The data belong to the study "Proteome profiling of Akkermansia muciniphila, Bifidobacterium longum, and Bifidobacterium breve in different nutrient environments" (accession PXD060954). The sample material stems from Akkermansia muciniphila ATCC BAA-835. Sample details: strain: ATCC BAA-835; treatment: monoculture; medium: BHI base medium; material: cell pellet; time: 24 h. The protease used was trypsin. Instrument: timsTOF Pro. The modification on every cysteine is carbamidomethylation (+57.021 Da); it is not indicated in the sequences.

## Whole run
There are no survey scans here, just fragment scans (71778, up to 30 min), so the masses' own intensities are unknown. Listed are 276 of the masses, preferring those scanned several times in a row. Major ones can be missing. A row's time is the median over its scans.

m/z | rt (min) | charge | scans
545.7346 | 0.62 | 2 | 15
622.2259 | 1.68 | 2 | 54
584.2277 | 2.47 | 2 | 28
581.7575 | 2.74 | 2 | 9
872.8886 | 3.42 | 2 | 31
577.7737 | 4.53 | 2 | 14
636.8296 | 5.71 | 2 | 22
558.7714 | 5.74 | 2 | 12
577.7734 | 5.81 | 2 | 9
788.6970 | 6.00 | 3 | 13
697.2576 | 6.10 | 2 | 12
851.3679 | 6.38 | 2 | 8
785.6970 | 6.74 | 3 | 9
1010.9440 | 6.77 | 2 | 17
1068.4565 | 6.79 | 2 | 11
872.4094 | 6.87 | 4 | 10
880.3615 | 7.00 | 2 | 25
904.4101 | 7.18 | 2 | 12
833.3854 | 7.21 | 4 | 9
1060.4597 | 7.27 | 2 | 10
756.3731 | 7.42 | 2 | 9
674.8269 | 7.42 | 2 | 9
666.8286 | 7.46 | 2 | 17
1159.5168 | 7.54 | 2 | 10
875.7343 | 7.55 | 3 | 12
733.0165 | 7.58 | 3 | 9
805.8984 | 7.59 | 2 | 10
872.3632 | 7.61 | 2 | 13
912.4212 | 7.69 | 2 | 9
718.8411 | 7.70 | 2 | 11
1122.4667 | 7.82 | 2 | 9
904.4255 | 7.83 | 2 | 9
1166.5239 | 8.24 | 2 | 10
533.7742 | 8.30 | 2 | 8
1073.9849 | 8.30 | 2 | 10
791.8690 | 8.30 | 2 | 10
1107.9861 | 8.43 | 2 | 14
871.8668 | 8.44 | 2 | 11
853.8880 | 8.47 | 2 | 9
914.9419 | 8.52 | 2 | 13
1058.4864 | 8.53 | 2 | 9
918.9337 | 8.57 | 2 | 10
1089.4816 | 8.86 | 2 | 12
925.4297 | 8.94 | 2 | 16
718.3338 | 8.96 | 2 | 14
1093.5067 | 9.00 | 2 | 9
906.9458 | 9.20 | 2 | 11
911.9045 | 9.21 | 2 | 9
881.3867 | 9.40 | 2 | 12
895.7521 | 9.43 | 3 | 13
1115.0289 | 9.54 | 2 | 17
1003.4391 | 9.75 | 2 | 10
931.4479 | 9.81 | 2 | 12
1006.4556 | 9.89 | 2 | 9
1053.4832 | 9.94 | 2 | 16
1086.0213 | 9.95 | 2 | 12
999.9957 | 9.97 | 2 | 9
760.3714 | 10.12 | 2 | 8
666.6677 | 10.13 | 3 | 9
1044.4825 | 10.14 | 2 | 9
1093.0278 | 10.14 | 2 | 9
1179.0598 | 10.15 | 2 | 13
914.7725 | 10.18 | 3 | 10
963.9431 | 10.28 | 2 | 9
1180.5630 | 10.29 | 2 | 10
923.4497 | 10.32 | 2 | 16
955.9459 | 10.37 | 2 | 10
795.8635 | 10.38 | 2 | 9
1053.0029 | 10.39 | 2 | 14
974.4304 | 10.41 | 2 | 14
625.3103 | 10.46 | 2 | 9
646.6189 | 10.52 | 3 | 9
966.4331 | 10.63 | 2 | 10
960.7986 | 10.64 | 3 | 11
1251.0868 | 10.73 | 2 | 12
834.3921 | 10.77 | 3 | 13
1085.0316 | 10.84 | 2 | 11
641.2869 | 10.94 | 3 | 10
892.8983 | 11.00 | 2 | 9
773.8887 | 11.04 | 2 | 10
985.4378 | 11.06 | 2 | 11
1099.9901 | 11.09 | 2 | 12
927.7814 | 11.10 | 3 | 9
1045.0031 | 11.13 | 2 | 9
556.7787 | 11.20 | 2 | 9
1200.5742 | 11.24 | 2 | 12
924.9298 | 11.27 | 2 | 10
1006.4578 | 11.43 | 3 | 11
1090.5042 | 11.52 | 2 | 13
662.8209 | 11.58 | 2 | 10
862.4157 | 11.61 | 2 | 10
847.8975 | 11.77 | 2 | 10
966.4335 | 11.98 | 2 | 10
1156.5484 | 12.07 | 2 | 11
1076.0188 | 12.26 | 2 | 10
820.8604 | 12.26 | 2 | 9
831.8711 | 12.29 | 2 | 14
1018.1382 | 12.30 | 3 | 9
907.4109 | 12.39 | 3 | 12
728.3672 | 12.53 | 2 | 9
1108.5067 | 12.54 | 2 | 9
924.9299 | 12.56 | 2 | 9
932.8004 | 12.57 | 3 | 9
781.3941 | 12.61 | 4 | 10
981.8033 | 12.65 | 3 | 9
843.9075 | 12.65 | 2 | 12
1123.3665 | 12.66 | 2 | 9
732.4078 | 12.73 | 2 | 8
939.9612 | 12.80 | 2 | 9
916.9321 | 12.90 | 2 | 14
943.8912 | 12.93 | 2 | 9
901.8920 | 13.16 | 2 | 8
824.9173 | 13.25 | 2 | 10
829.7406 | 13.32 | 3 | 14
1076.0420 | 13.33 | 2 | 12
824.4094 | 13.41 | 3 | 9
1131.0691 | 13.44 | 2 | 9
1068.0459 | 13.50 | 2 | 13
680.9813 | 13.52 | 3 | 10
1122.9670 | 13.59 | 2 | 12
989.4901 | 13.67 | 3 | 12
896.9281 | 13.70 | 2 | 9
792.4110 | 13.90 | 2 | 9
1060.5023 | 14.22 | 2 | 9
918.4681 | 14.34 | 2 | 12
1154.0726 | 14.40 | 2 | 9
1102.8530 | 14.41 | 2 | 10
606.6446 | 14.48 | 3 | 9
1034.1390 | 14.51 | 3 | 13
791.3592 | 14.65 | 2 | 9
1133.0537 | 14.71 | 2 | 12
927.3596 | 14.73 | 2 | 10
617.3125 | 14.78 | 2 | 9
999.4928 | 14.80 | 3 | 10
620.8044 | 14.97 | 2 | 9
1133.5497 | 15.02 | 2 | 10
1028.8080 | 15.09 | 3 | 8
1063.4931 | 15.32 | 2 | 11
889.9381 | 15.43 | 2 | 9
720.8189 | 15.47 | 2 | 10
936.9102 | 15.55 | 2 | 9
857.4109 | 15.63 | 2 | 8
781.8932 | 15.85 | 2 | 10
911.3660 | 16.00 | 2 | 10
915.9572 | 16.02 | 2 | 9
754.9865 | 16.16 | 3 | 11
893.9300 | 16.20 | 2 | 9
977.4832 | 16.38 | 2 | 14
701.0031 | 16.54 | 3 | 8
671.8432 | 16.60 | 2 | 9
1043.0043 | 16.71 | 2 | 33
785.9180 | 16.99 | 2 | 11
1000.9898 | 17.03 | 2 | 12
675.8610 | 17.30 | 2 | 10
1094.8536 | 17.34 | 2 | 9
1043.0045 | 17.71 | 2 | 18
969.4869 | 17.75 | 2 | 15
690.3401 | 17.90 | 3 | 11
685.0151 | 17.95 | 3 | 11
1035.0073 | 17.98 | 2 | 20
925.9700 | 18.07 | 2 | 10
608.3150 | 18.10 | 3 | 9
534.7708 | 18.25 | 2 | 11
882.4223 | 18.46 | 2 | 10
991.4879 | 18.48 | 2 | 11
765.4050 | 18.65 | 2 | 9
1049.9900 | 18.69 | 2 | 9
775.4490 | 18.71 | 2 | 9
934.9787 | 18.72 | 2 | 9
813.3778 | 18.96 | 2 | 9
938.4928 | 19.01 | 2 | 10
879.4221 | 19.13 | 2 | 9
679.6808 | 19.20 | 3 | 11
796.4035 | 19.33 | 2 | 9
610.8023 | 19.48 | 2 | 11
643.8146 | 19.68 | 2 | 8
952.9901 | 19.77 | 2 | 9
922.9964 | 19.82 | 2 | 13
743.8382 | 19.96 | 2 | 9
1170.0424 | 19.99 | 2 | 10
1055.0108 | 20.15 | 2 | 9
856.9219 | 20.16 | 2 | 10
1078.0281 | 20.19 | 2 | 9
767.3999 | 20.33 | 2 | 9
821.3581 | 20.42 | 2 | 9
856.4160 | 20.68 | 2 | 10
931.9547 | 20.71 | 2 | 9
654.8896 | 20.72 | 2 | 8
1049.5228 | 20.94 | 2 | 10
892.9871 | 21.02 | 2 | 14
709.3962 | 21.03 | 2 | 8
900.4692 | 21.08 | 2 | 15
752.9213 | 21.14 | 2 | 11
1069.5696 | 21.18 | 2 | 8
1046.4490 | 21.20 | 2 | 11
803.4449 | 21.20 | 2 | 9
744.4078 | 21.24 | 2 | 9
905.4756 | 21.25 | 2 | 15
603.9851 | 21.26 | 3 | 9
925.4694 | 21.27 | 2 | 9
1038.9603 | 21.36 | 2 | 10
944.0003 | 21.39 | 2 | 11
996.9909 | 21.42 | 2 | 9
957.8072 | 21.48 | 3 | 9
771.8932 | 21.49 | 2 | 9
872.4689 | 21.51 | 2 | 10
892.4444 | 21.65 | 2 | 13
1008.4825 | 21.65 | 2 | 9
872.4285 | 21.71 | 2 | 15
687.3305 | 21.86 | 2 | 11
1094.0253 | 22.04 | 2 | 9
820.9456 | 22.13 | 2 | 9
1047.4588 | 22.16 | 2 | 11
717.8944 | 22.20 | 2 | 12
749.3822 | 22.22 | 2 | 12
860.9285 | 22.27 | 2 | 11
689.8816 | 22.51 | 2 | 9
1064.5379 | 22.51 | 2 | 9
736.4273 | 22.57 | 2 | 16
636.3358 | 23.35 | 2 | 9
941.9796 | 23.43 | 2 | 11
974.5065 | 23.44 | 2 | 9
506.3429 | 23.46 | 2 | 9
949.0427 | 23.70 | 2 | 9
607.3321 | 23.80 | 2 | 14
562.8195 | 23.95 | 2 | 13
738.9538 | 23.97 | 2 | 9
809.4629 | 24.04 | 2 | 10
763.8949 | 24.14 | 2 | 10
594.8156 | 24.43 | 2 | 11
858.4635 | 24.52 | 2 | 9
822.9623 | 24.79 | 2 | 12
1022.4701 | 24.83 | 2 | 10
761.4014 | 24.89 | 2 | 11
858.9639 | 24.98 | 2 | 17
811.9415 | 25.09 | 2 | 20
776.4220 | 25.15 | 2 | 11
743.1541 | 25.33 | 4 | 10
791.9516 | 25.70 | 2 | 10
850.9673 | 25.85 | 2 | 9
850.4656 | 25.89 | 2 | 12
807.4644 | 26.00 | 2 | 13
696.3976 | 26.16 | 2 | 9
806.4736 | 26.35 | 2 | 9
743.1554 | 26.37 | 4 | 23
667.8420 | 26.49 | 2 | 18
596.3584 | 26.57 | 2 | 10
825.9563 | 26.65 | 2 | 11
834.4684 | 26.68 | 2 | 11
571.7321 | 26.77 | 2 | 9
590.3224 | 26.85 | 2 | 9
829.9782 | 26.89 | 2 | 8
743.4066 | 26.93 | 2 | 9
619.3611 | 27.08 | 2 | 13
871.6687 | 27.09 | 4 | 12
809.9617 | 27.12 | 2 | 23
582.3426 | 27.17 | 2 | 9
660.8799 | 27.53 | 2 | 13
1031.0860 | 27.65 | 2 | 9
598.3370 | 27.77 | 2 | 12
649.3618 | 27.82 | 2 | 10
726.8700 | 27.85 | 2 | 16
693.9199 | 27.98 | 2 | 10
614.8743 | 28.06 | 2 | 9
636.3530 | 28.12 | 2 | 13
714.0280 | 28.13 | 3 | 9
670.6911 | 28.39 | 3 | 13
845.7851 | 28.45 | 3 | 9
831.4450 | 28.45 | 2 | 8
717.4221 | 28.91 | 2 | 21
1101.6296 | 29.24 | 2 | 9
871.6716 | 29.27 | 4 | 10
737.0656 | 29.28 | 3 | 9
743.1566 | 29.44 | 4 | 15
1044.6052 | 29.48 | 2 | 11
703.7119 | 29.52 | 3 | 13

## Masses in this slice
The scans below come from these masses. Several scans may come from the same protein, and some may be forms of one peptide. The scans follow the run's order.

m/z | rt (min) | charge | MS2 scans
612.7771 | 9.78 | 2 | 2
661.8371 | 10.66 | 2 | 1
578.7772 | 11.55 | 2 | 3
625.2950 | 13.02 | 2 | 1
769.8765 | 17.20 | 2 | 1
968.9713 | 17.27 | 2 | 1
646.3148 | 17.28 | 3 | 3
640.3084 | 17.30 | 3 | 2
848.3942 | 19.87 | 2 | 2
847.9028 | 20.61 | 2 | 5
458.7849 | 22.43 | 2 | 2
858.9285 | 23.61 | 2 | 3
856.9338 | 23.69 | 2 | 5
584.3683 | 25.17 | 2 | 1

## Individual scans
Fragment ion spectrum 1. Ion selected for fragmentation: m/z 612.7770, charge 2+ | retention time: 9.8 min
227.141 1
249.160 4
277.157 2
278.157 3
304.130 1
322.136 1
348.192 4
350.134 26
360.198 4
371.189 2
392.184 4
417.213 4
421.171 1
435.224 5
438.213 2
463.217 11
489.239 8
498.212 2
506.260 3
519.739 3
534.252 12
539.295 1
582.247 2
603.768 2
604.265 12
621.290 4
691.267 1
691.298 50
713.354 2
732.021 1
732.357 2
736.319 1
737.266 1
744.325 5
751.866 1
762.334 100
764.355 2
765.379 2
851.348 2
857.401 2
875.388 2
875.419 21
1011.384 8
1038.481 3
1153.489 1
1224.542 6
Best candidate: ADYLASDEGQR, 99%
Peaks accounted for:
322.136 a3
348.192 internal YLA
350.134 b3
360.198 y3
435.224 a4
438.213 y8^2
463.217 b4
489.239 y4
506.260 a5
519.739 y9^2
534.252 b5
603.768 parent-18^2
604.265 y5
621.290 b6
691.298 y6
736.319 b7
744.325 y7-18
762.334 y7
857.401 y8-18
875.419 y8
1038.481 y9
1224.542 parent

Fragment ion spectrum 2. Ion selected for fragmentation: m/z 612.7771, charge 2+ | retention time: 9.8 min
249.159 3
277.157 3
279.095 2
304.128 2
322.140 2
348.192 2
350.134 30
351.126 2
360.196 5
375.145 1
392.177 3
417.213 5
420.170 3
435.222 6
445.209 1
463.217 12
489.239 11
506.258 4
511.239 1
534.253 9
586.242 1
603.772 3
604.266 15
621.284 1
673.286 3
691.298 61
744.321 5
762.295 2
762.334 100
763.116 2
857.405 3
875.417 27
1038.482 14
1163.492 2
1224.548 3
The same precursor as scan 1 and at about the same time. Shared peaks include scan 1's b6, y3, y4, y5, y6, y7, y8 and y9.
Best candidate: ADYLASDEGQR, 99%
Peaks accounted for:
279.095 internal DY
322.140 a3
348.192 internal YLA
350.134 b3
360.196 y3
392.177 internal DYL
435.222 a4
445.209 b4-18
463.217 b4
489.239 y4
506.258 a5
534.253 b5
603.772 parent-18^2
604.266 y5
621.284 b6
673.286 y6-18
691.298 y6
744.321 y7-18
762.334 y7
857.405 y8-18
875.417 y8
1038.482 y9
1224.548 parent

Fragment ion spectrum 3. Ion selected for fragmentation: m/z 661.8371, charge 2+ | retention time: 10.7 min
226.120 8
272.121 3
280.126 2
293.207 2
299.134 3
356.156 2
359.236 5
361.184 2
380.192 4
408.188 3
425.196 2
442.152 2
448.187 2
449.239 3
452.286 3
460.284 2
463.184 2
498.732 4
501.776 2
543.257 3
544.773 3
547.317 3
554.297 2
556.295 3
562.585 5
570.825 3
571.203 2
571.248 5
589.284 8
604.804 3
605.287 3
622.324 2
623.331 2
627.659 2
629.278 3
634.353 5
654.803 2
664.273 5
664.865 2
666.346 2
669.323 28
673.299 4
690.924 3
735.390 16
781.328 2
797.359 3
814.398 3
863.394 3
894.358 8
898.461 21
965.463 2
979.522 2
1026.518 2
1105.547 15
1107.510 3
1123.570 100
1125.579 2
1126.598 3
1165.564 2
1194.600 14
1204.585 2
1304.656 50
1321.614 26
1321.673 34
Best candidate: QAPQYTSSTALR, 99%
Peaks accounted for:
226.120 internal PQ
280.126 b3-17
359.236 y3
408.188 b4-17
460.284 y4
547.317 y5
571.248 b5-17
589.284 y11-17^2
634.353 y6
735.390 y7
863.394 b8
898.461 y8
1026.518 y9
1105.547 y10-18
1123.570 y10
1194.600 y11

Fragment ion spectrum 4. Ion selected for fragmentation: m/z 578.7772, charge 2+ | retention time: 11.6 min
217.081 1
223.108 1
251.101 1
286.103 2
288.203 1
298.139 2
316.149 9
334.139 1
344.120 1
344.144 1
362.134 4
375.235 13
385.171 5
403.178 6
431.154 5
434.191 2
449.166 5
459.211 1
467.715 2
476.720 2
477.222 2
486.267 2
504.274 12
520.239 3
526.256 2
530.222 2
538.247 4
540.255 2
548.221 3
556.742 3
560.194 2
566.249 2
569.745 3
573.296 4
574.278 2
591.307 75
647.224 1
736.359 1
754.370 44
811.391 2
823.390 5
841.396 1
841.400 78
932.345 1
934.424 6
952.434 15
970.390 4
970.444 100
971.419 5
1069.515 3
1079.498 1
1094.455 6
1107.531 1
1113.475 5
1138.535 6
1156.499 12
Best candidate: SVESYSESLR, 99%
Peaks accounted for:
217.081 internal ES
223.108 internal SY-28
251.101 internal SY
288.203 y2
298.139 b3-18
316.149 b3
375.235 y3
385.171 b4-18
403.178 b4
476.720 y8-18^2
477.222 y8-18^2 isotope
486.267 y4-18
504.274 y4
526.256 y9-18^2
538.247 a5
566.249 b5
573.296 y5-18
574.278 y5-17
591.307 y5
736.359 y6-18
754.370 y6
823.390 y7-18
841.400 y7
952.434 y8-18
970.444 y8
1069.515 y9

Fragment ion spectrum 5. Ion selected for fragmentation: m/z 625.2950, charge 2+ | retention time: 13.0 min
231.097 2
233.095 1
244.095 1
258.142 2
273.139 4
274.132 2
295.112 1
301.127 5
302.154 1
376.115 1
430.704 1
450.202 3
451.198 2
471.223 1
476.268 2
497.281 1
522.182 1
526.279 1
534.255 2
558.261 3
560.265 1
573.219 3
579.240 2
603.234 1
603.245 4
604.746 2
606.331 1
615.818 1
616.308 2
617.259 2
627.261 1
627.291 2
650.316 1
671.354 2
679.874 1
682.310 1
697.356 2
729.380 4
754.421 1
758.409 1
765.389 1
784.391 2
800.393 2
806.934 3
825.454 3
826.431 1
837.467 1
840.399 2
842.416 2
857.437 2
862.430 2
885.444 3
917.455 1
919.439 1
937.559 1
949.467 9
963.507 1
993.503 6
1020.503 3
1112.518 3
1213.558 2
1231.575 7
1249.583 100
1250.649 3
Best candidate: HYSGLIEGMDK, 99%
Peaks accounted for:
273.139 a2
301.127 b2
450.202 y4
558.261 b5
579.240 y5
671.354 b6
800.393 b7
862.430 y8
949.467 y9
1112.518 y10
1249.583 parent
Likely interfering peptide: SDQRPLSTPGTGAAPVHAGSLPQPR [z=4] - y4 497.281, b6 697.356, y7 754.421, b7 784.391, y8 825.454, b8 885.444

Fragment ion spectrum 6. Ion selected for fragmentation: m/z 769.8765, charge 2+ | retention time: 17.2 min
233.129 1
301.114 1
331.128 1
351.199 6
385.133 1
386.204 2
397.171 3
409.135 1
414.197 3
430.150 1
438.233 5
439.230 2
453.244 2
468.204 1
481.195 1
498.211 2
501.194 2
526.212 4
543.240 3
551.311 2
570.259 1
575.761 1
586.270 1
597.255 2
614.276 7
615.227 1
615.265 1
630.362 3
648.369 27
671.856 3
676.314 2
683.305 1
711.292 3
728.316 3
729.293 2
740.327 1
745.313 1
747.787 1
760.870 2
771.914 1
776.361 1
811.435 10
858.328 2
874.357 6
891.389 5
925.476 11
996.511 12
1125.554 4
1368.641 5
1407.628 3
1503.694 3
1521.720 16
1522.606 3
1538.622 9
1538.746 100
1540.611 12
Best candidate: LGNEEANYPLSFGK, 99%
Peaks accounted for:
301.114 internal GNE
351.199 y3
386.204 a4
397.171 b4-17
414.197 b4
438.233 y4
526.212 b5-17
543.240 b5
551.311 y5
597.255 b6-17
614.276 b6
630.362 y6-18
648.369 y6
676.314 y12-17^2
711.292 b7-17
728.316 b7
760.870 parent-18^2
811.435 y7
874.357 b8-17
891.389 b8
925.476 y8
996.511 y9
1125.554 y10
1368.641 y12
1538.746 parent

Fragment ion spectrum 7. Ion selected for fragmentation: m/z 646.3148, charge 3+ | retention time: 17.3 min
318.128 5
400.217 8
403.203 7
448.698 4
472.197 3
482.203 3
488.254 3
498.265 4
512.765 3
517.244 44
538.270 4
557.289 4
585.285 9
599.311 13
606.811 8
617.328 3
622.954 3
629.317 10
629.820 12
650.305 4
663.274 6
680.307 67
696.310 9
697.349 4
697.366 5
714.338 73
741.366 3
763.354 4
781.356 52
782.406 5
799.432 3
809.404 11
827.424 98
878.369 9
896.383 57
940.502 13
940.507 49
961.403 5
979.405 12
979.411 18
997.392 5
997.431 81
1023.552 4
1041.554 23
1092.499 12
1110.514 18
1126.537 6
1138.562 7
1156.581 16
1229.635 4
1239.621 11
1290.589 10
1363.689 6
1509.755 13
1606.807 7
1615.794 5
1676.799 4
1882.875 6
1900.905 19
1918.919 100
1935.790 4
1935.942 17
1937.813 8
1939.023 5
Best candidate: NKDLQDLLTDTYNNNR, 99%
Peaks accounted for:
318.128 internal TDT
403.203 y3
448.698 y7^2
512.765 b9-17^2
517.244 y4
599.311 b5
629.317 b11^2
629.820 b11^2 isotope
680.307 y5
714.338 b6
781.356 y6
799.432 a7
827.424 b7
878.369 y7-18
896.383 y7
940.507 b8
979.411 y8-18
997.431 y8
1023.552 b9-18
1041.554 b9
1092.499 y9-18
1110.514 y9
1138.562 b10-18
1156.581 b10
1239.621 b11-18

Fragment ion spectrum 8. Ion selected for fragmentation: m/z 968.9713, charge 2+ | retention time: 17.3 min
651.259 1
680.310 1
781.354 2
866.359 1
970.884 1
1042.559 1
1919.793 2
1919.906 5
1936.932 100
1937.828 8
Best candidate: NKDLQDLLTDTYNNNR, 60%
Peaks accounted for:
680.310 y5
781.354 y6
1936.932 parent

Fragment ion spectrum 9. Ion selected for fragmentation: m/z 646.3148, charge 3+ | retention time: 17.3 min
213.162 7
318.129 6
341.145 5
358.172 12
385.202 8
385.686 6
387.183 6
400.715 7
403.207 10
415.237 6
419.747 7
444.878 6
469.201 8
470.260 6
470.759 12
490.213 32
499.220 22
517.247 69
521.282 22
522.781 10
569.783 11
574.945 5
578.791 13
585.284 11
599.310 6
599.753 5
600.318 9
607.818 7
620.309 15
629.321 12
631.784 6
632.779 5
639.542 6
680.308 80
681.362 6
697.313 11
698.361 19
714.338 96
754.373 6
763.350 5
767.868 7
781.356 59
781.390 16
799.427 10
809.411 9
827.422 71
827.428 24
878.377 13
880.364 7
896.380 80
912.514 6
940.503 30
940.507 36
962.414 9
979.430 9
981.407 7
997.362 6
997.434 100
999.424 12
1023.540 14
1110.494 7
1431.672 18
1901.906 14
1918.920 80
The same precursor as scan 7 and at about the same time. The peaks in common include that scan's b8, b11^2, y3, y4, y5, y6, y7 and y8.
Best candidate: NKDLQDLLTDTYNNNR, 99%
Peaks accounted for:
318.129 internal TDT
341.145 b3-17
358.172 b3
403.207 y3
470.260 internal LQDL
470.759 b8^2
490.213 y8-18^2
499.220 y8^2
517.247 y4
521.282 b9^2
569.783 b10-18^2
578.791 b10^2
599.310 b5
620.309 b11-18^2
629.321 b11^2
680.308 y5
697.313 b6-17
714.338 b6
763.350 y6-18
767.868 b13^2
781.356 y6
781.390 y13-18^2
799.427 a7
809.411 b7-18
827.428 b7
878.377 y7-18
896.380 y7
912.514 a8
940.507 b8
979.430 y8-18
997.434 y8
1023.540 b9-18

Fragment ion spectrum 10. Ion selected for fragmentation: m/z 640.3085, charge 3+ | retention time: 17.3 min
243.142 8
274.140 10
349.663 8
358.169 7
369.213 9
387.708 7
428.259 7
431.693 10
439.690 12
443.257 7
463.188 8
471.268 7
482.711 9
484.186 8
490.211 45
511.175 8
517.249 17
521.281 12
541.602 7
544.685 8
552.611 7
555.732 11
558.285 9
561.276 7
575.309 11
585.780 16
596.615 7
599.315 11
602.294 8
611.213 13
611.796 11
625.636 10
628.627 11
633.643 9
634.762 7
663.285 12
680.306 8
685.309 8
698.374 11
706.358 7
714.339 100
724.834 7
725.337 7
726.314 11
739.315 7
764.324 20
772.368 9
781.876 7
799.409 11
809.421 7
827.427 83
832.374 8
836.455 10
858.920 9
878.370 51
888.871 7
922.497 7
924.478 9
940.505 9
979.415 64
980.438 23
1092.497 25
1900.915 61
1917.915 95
Relative to scan 7, this peptide measures about 18.02 Da lighter. The peaks in common include that scan's b5, b6, b7, b8, y4 and y5. Moved by the same mass, divided by the ion's charge: that scan's y7 to 878.370, y7^2 to 439.690, y8 to 979.415, y9 to 1092.497.
Best candidate: NKDLQDLLTD[Dehydrated]TYNNNR, 65%; else NKDLQDLLTDT[Dehydrated]YNNNR, 20%
Localization is not certain.
Fragments explained for the first candidate:
243.142 b2
358.169 b3
439.690 y7^2
490.211 y8^2
517.249 y4
521.281 b9^2
561.276 b10-17^2
599.315 b5
602.294 y15^3
611.796 b11-17^2
663.285 y5-17
680.306 y5
714.339 b6
724.834 y12^2
725.337 y12^2 isotope
764.324 y6-17
772.368 y13-18^2
809.421 b7-18
827.427 b7
878.370 y7
922.497 b8-18
940.505 b8
979.415 y8
1092.497 y9

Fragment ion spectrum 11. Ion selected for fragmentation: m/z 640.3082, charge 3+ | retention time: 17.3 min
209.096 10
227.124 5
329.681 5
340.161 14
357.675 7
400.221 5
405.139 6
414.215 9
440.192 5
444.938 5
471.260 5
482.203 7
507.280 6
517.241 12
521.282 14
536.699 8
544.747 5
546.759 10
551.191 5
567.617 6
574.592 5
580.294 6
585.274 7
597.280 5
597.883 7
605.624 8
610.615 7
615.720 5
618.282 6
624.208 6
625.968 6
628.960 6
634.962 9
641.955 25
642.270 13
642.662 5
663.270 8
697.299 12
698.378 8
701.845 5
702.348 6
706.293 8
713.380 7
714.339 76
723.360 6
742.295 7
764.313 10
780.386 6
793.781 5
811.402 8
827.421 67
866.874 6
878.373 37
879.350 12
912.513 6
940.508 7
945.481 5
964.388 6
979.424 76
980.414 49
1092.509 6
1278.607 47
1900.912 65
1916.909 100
Best candidate: NKDLQDLLTDT[Dehydrated]YNNNR, 25%; else NKDLQDLLTD[Dehydrated]TYNNNR, 15%
Localization is not certain.
Fragments explained for the first candidate:
227.124 b4-18^2
340.161 b3-18
357.675 b6^2
414.215 b7^2
471.260 b4
517.241 y4
521.282 b9^2
546.759 y9^2
701.845 b12^2
702.348 b12^2 isotope
714.339 b6
827.421 b7
878.373 y7
912.513 a8
940.508 b8
979.424 y8
1092.509 y9

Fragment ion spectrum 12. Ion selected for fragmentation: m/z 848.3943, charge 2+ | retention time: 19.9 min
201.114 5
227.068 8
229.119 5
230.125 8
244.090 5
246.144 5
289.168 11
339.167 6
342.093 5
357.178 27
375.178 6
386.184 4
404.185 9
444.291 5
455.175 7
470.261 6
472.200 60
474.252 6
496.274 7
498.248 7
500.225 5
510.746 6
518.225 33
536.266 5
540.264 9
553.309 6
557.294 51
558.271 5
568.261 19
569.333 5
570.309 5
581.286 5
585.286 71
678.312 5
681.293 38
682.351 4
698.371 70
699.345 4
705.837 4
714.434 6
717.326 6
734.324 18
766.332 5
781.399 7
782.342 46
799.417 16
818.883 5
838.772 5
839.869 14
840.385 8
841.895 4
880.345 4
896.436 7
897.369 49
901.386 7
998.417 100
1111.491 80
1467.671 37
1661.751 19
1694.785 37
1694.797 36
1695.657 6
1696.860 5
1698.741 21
Best candidate: DLQDLLTDTYNNN[Deamidated]R, 40%; else DLQDLLTDTYNN[Deamidated]NR, 40%; else DLQDLLTDTYN[Deamidated]NNR, 15%
Localization is not certain.
Fragments explained for the first candidate:
229.119 b2
244.090 internal QD
339.167 b3-18
357.178 b3
404.185 y3
455.175 b4-17
470.261 internal LQDL
472.200 b4
518.225 y4
557.294 a5
568.261 b5-17
585.286 b5
681.293 y5
698.371 b6
781.399 b7-18
782.342 y6
799.417 b7
839.869 parent-17^2
880.345 y7-17
896.436 b8-18
897.369 y7
998.417 y8
1111.491 y9
1467.671 y12

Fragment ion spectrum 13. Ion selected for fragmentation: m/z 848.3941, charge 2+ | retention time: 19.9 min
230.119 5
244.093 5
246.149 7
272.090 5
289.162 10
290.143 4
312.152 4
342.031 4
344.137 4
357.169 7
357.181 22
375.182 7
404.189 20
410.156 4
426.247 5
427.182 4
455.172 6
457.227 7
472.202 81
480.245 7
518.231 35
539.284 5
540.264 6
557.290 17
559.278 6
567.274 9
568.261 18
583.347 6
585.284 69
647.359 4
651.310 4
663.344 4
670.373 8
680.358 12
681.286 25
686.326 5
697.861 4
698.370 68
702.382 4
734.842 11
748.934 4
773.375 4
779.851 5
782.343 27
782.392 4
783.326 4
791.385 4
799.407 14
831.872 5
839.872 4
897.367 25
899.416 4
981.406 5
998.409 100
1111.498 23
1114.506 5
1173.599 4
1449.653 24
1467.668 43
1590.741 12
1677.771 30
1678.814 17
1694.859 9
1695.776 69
Best candidate: DLQDLLTDTYNN[Deamidated]NR, 60%; else DLQDLLTDTYNNN[Deamidated]R, 35%
Localization is not certain.
Fragments explained for the first candidate:
244.093 internal QD
289.162 y2
357.181 b3
404.189 y3
455.172 b4-17
472.202 b4
518.231 y4
557.290 a5
567.274 b5-18
568.261 b5-17
585.284 b5
670.373 a6
680.358 b6-18
681.286 y5
698.370 b6
782.343 y6
782.392 b7-17
799.407 b7
839.872 parent-17^2
897.367 y7
998.409 y8
1111.498 y9
1449.653 y12-18
1467.668 y12
1695.776 parent

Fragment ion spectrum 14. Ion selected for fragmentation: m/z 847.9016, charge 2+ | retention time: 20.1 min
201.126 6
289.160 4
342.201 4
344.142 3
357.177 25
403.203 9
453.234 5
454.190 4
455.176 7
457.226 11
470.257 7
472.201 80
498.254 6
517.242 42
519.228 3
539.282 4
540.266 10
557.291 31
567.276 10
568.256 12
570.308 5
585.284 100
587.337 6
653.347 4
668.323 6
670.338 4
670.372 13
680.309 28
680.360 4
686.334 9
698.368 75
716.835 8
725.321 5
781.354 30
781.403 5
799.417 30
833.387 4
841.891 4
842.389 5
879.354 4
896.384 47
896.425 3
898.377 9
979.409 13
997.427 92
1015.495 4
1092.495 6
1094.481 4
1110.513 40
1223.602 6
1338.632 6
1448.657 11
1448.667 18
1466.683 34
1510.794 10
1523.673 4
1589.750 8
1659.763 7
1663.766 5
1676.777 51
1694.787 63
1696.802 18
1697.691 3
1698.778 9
Against scan 7, this peptide measures about 242.13 Da lighter. Recurring here: scan 7's y3, y4, y5, y6, y7, y8 and y9. Shifted by that mass: scan 7's b5 to 357.177 (b3 here), b6 to 472.201 (b4 here), b7 to 585.284 (b5 here), b8 to 698.368 (b6 here), b9 to 799.417 (b7 here).
Best candidate: DLQDLLTDTYNNNR, 99%
Peaks accounted for:
201.126 a2
289.160 y2
342.201 internal DLL
357.177 b3
403.203 y3
454.190 b4-18
455.176 b4-17
470.257 internal LQDL
472.201 b4
517.242 y4
557.291 a5
567.276 b5-18
568.256 b5-17
585.284 b5
670.372 a6
680.309 y5
680.360 b6-18
698.368 b6
725.321 y12-17^2
781.354 y6
781.403 b7-18
799.417 b7
879.354 y7-17
896.384 y7
896.425 b8-18
979.409 y8-18
997.427 y8
1015.495 b9
1092.495 y9-18
1110.513 y9
1223.602 y10
1338.632 y11
1448.667 y12-18
1466.683 y12
1694.787 parent

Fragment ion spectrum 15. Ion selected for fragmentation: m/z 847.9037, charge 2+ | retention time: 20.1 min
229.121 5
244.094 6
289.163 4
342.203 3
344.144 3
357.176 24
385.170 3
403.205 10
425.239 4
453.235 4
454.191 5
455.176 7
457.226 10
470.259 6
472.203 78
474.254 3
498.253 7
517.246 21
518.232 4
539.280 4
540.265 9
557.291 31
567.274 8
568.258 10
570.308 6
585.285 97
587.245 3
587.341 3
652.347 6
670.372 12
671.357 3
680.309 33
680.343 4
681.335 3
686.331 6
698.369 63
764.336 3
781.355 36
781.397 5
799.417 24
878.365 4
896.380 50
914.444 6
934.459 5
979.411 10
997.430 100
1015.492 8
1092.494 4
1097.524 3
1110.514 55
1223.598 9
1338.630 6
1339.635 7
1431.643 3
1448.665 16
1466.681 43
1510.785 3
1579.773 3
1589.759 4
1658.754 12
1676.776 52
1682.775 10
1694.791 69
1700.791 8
Same precursor as scan 14 and at about the same time. Recurring here: that scan's y5, y6, y7, y8, y9, y10, y11 and y12.
Best candidate: DLQDLLTDTYNNNR, 99%
Peaks accounted for:
229.121 b2
244.094 internal QD
289.163 y2
342.203 internal DLL
357.176 b3
403.205 y3
454.191 b4-18
455.176 b4-17
470.259 internal LQDL
472.203 b4
517.246 y4
557.291 a5
567.274 b5-18
568.258 b5-17
585.285 b5
670.372 a6
680.309 y5
698.369 b6
764.336 y6-17
781.355 y6
799.417 b7
878.365 y7-18
896.380 y7
914.444 b8
997.430 y8
1015.492 b9
1092.494 y9-18
1110.514 y9
1223.598 y10
1338.630 y11
1339.635 y11 isotope
1448.665 y12-18
1466.681 y12
1579.773 y13
1694.791 parent

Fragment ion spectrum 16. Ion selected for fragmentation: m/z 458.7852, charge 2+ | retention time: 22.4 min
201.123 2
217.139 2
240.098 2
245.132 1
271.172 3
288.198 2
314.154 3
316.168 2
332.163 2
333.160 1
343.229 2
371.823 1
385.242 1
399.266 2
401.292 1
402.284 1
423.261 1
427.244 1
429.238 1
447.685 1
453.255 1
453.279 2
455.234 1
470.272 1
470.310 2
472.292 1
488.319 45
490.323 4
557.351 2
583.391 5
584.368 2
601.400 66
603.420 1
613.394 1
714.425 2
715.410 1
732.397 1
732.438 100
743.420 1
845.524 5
Best candidate: ALMLSLLR, 99%
Peaks accounted for:
201.123 internal LS
245.132 internal LM
271.172 y2-17
288.198 y2
314.154 internal MLS-18
316.168 b3
332.163 internal MLS
401.292 y3
423.261 y7^2
470.310 y4-18
488.319 y4
583.391 y5-18
584.368 y5-17
601.400 y5
714.425 y6-18
715.410 y6-17
732.438 y6
845.524 y7

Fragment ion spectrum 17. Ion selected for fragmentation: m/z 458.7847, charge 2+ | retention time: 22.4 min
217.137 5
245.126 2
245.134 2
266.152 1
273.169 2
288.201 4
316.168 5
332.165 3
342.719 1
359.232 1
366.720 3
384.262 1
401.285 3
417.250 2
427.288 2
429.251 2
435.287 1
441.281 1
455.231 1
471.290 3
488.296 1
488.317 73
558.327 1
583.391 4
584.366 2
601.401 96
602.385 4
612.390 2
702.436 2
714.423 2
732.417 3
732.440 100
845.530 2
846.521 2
The same precursor as scan 16 and at about the same time. Shared peaks include scan 16's b3, y2, y3, y4, y5, y6 and y7.
Best candidate: ALMLSLLR, 99%
Peaks accounted for:
288.201 y2
316.168 b3
332.165 internal MLS
366.720 y6^2
384.262 y3-17
401.285 y3
427.288 internal LSLL
429.251 b4
471.290 y4-17
488.317 y4
583.391 y5-18
601.401 y5
714.423 y6-18
732.440 y6
845.530 y7

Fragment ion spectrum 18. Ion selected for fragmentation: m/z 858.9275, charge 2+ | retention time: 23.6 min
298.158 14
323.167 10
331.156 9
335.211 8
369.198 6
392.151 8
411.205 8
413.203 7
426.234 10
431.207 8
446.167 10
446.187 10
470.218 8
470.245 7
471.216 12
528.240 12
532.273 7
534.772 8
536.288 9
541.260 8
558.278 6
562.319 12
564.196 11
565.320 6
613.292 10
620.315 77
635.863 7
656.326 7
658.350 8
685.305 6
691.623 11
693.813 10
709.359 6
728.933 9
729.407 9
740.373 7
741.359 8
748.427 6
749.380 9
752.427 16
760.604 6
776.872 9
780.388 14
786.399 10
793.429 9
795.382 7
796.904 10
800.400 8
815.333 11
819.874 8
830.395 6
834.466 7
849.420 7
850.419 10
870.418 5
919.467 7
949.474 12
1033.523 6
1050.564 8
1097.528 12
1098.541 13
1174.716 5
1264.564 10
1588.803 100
Best candidate: not identified

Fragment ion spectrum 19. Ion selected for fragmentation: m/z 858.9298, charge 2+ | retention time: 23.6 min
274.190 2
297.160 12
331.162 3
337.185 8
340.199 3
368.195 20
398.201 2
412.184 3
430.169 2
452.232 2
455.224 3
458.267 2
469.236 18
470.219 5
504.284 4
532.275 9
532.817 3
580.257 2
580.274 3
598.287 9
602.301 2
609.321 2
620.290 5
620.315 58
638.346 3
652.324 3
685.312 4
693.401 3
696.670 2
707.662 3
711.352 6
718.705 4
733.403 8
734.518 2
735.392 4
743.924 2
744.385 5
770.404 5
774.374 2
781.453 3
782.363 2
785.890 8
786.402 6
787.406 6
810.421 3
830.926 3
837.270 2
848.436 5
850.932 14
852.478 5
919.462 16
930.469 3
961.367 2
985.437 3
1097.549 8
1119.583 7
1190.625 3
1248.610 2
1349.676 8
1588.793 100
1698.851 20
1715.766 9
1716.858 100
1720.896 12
Best candidate: GAPAATESIADLPWW[Trp->Kynurenin]K, 80%; else GAPAATESIADLPW[Trp->Kynurenin]WK, 5%
Localization is not certain.
Fragments explained for the first candidate:
297.160 b4
337.185 y2
340.199 a5
368.195 b5
469.236 b6
580.274 b7-18
598.287 b7
620.315 y4
685.312 b8
733.403 y5
785.890 y14-18^2
786.402 y14-17^2
848.436 y6
919.462 y7
1097.549 b12
1119.583 y9
1248.610 y10
1349.676 y11
1588.793 y14
1716.858 parent

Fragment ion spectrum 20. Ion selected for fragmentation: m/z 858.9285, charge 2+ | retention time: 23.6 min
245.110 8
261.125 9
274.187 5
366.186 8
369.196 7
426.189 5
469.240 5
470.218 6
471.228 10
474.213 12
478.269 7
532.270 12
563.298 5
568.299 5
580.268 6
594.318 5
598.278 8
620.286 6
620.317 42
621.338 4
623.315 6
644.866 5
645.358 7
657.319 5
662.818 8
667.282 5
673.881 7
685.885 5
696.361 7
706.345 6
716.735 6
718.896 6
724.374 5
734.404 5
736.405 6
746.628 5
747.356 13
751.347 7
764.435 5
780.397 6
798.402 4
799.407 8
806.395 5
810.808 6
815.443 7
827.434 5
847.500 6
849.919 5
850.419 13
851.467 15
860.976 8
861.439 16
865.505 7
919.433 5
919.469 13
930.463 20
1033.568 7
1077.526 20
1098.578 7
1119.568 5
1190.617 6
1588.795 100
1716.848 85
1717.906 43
Best candidate: GAPAATESIADLPW[Trp->Kynurenin]WK, 20%; else GAPAATESIADLPWW[Trp->Kynurenin]K, 20%
Localization is not certain.
Fragments explained for the first candidate:
469.240 b6
474.213 internal PW[Trp->Kynurenin]W
580.268 b7-18
598.278 b7
620.317 y4
780.397 b9-18
798.402 b9
849.919 parent-18^2
850.419 parent-17^2
919.469 y7
1119.568 y9
1588.795 y14
1716.848 parent

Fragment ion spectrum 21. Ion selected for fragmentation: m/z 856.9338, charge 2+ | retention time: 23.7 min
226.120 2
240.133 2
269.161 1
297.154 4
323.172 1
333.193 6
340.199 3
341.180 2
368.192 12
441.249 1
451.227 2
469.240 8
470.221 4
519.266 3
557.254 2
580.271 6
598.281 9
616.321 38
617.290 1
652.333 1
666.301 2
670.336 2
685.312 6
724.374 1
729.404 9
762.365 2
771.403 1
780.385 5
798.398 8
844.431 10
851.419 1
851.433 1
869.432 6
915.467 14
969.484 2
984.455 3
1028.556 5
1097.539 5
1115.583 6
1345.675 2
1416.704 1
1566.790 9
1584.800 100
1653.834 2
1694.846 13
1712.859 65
Best candidate: GAPAATESIADLPWWK, 99%
Peaks accounted for:
226.120 b3
240.133 internal APA
269.161 a4
297.154 b4
333.193 y2
340.199 a5
341.180 internal PAAT
368.192 b5
451.227 b6-18
469.240 b6
470.221 internal PAATE
519.266 y3
557.254 internal PAATES
580.271 b7-18
598.281 b7
616.321 y4
685.312 b8
729.404 y5
780.385 b9-18
798.398 b9
844.431 y6
851.419 b10-18
869.432 b10
915.467 y7
984.455 b11
1028.556 y8
1097.539 b12
1115.583 y9
1345.675 y11
1416.704 y12
1584.800 y14
1712.859 parent

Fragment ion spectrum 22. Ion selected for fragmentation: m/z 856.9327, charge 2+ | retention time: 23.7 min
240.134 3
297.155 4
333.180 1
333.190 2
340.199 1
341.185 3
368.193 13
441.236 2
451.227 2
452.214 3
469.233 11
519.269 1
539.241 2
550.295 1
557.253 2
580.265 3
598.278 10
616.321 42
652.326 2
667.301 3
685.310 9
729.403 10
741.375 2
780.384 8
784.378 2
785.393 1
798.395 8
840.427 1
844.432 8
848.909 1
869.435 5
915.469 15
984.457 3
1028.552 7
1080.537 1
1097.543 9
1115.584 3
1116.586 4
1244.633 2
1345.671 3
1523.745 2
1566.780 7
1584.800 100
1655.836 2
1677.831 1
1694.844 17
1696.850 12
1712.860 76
Same precursor as scan 21 and at about the same time. The peaks in common include that scan's y4, y5, y6, y7, y8, y9, y11 and y14.
Best candidate: GAPAATESIADLPWWK, 99%
Peaks accounted for:
240.134 internal APA
297.155 b4
333.190 y2
340.199 a5
368.193 b5
451.227 b6-18
469.233 b6
519.269 y3
557.253 internal PAATES
580.265 b7-18
598.278 b7
616.321 y4
667.301 b8-18
685.310 b8
729.403 y5
780.384 b9-18
798.395 b9
844.432 y6
869.435 b10
915.469 y7
984.457 b11
1028.552 y8
1097.543 b12
1115.584 y9
1116.586 y9 isotope
1244.633 y10
1345.671 y11
1584.800 y14
1655.836 y15
1712.860 parent

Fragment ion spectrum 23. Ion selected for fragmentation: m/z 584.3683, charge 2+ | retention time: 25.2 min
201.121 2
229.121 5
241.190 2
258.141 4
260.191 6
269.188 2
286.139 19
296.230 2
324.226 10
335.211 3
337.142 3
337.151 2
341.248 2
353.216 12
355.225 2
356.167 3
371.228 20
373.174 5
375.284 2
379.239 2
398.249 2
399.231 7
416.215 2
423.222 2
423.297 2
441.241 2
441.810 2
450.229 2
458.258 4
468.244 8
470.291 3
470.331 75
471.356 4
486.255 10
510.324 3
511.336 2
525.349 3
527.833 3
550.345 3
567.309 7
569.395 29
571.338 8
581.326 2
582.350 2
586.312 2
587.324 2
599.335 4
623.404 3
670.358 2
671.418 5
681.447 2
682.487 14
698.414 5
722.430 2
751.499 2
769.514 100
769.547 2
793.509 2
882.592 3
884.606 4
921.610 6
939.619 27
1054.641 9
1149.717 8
Best candidate: LDGLSLVPLLK, 99%
Peaks accounted for:
201.121 a2
229.121 b2
258.141 a3
286.139 b3
324.226 internal PLL
371.228 a4
399.231 b4
423.297 internal LVPL
441.810 y8^2
458.258 a5
468.244 b5-18
470.331 y4
486.255 b5
527.833 y10^2
569.395 y5
581.326 b6-18
599.335 b6
682.487 y6
698.414 b7
751.499 y7-18
769.514 y7
882.592 y8
921.610 y9-18
939.619 y9
1054.641 y10

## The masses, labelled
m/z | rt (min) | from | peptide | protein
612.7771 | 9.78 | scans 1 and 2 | ADYLASDEGQR | RND efflux system, outer membrane lipoprotein, NodT family (B2UP82)
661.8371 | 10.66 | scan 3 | QAPQYTSSTALR | Sulfatase (B2UM30)
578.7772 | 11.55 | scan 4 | SVESYSESLR | RND efflux system, outer membrane lipoprotein, NodT family (B2UP82)
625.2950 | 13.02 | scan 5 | HYSGLIEGMDK | Sulfatase (B2UM30)
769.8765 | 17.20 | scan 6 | LGNEEANYPLSFGK | Sulfatase (B2UM30)
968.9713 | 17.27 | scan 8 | NKDLQDLLTDTYNNNR (uncertain) | RND efflux system, outer membrane lipoprotein, NodT family (B2UP82), if the peptide is right
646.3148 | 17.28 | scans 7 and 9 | NKDLQDLLTDTYNNNR | RND efflux system, outer membrane lipoprotein, NodT family (B2UP82)
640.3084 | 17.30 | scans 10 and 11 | NKDLQDLLTD[Dehydrated]TYNNNR (site uncertain) | RND efflux system, outer membrane lipoprotein, NodT family (B2UP82)
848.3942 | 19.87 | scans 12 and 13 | DLQDLLTDTYNN[Deamidated]NR (site uncertain) | RND efflux system, outer membrane lipoprotein, NodT family (B2UP82)
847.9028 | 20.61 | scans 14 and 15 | DLQDLLTDTYNNNR | RND efflux system, outer membrane lipoprotein, NodT family (B2UP82)
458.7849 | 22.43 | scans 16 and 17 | ALMLSLLR | RND efflux system, outer membrane lipoprotein, NodT family (B2UP82)
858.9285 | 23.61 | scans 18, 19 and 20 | GAPAATESIADLPWW[Trp->Kynurenin]K (site uncertain) | RND efflux system, outer membrane lipoprotein, NodT family (B2UP82)
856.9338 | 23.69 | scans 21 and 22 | GAPAATESIADLPWWK | RND efflux system, outer membrane lipoprotein, NodT family (B2UP82)
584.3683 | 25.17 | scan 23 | LDGLSLVPLLK | Sulfatase (B2UM30)

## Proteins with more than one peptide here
- Scans 1, 2, 4, 7, 9, 10, 12, 13, 14, 15, 16, 17, 19, 21 and 22: 6 peptides of RND efflux system, outer membrane lipoprotein, NodT family (Amuc_2043, B2UP82). These scans cover residues 41-56, 60-75, 155-173 and 195-204 of its 477 residues. Scans 8, 11 and 20 may belong here too.
- Scans 3, 5, 6 and 23: 4 peptides of Sulfatase (Amuc_1655, B2UM30). These scans cover residues 313-323, 358-371, 425-435 and 459-470 of its 554 residues.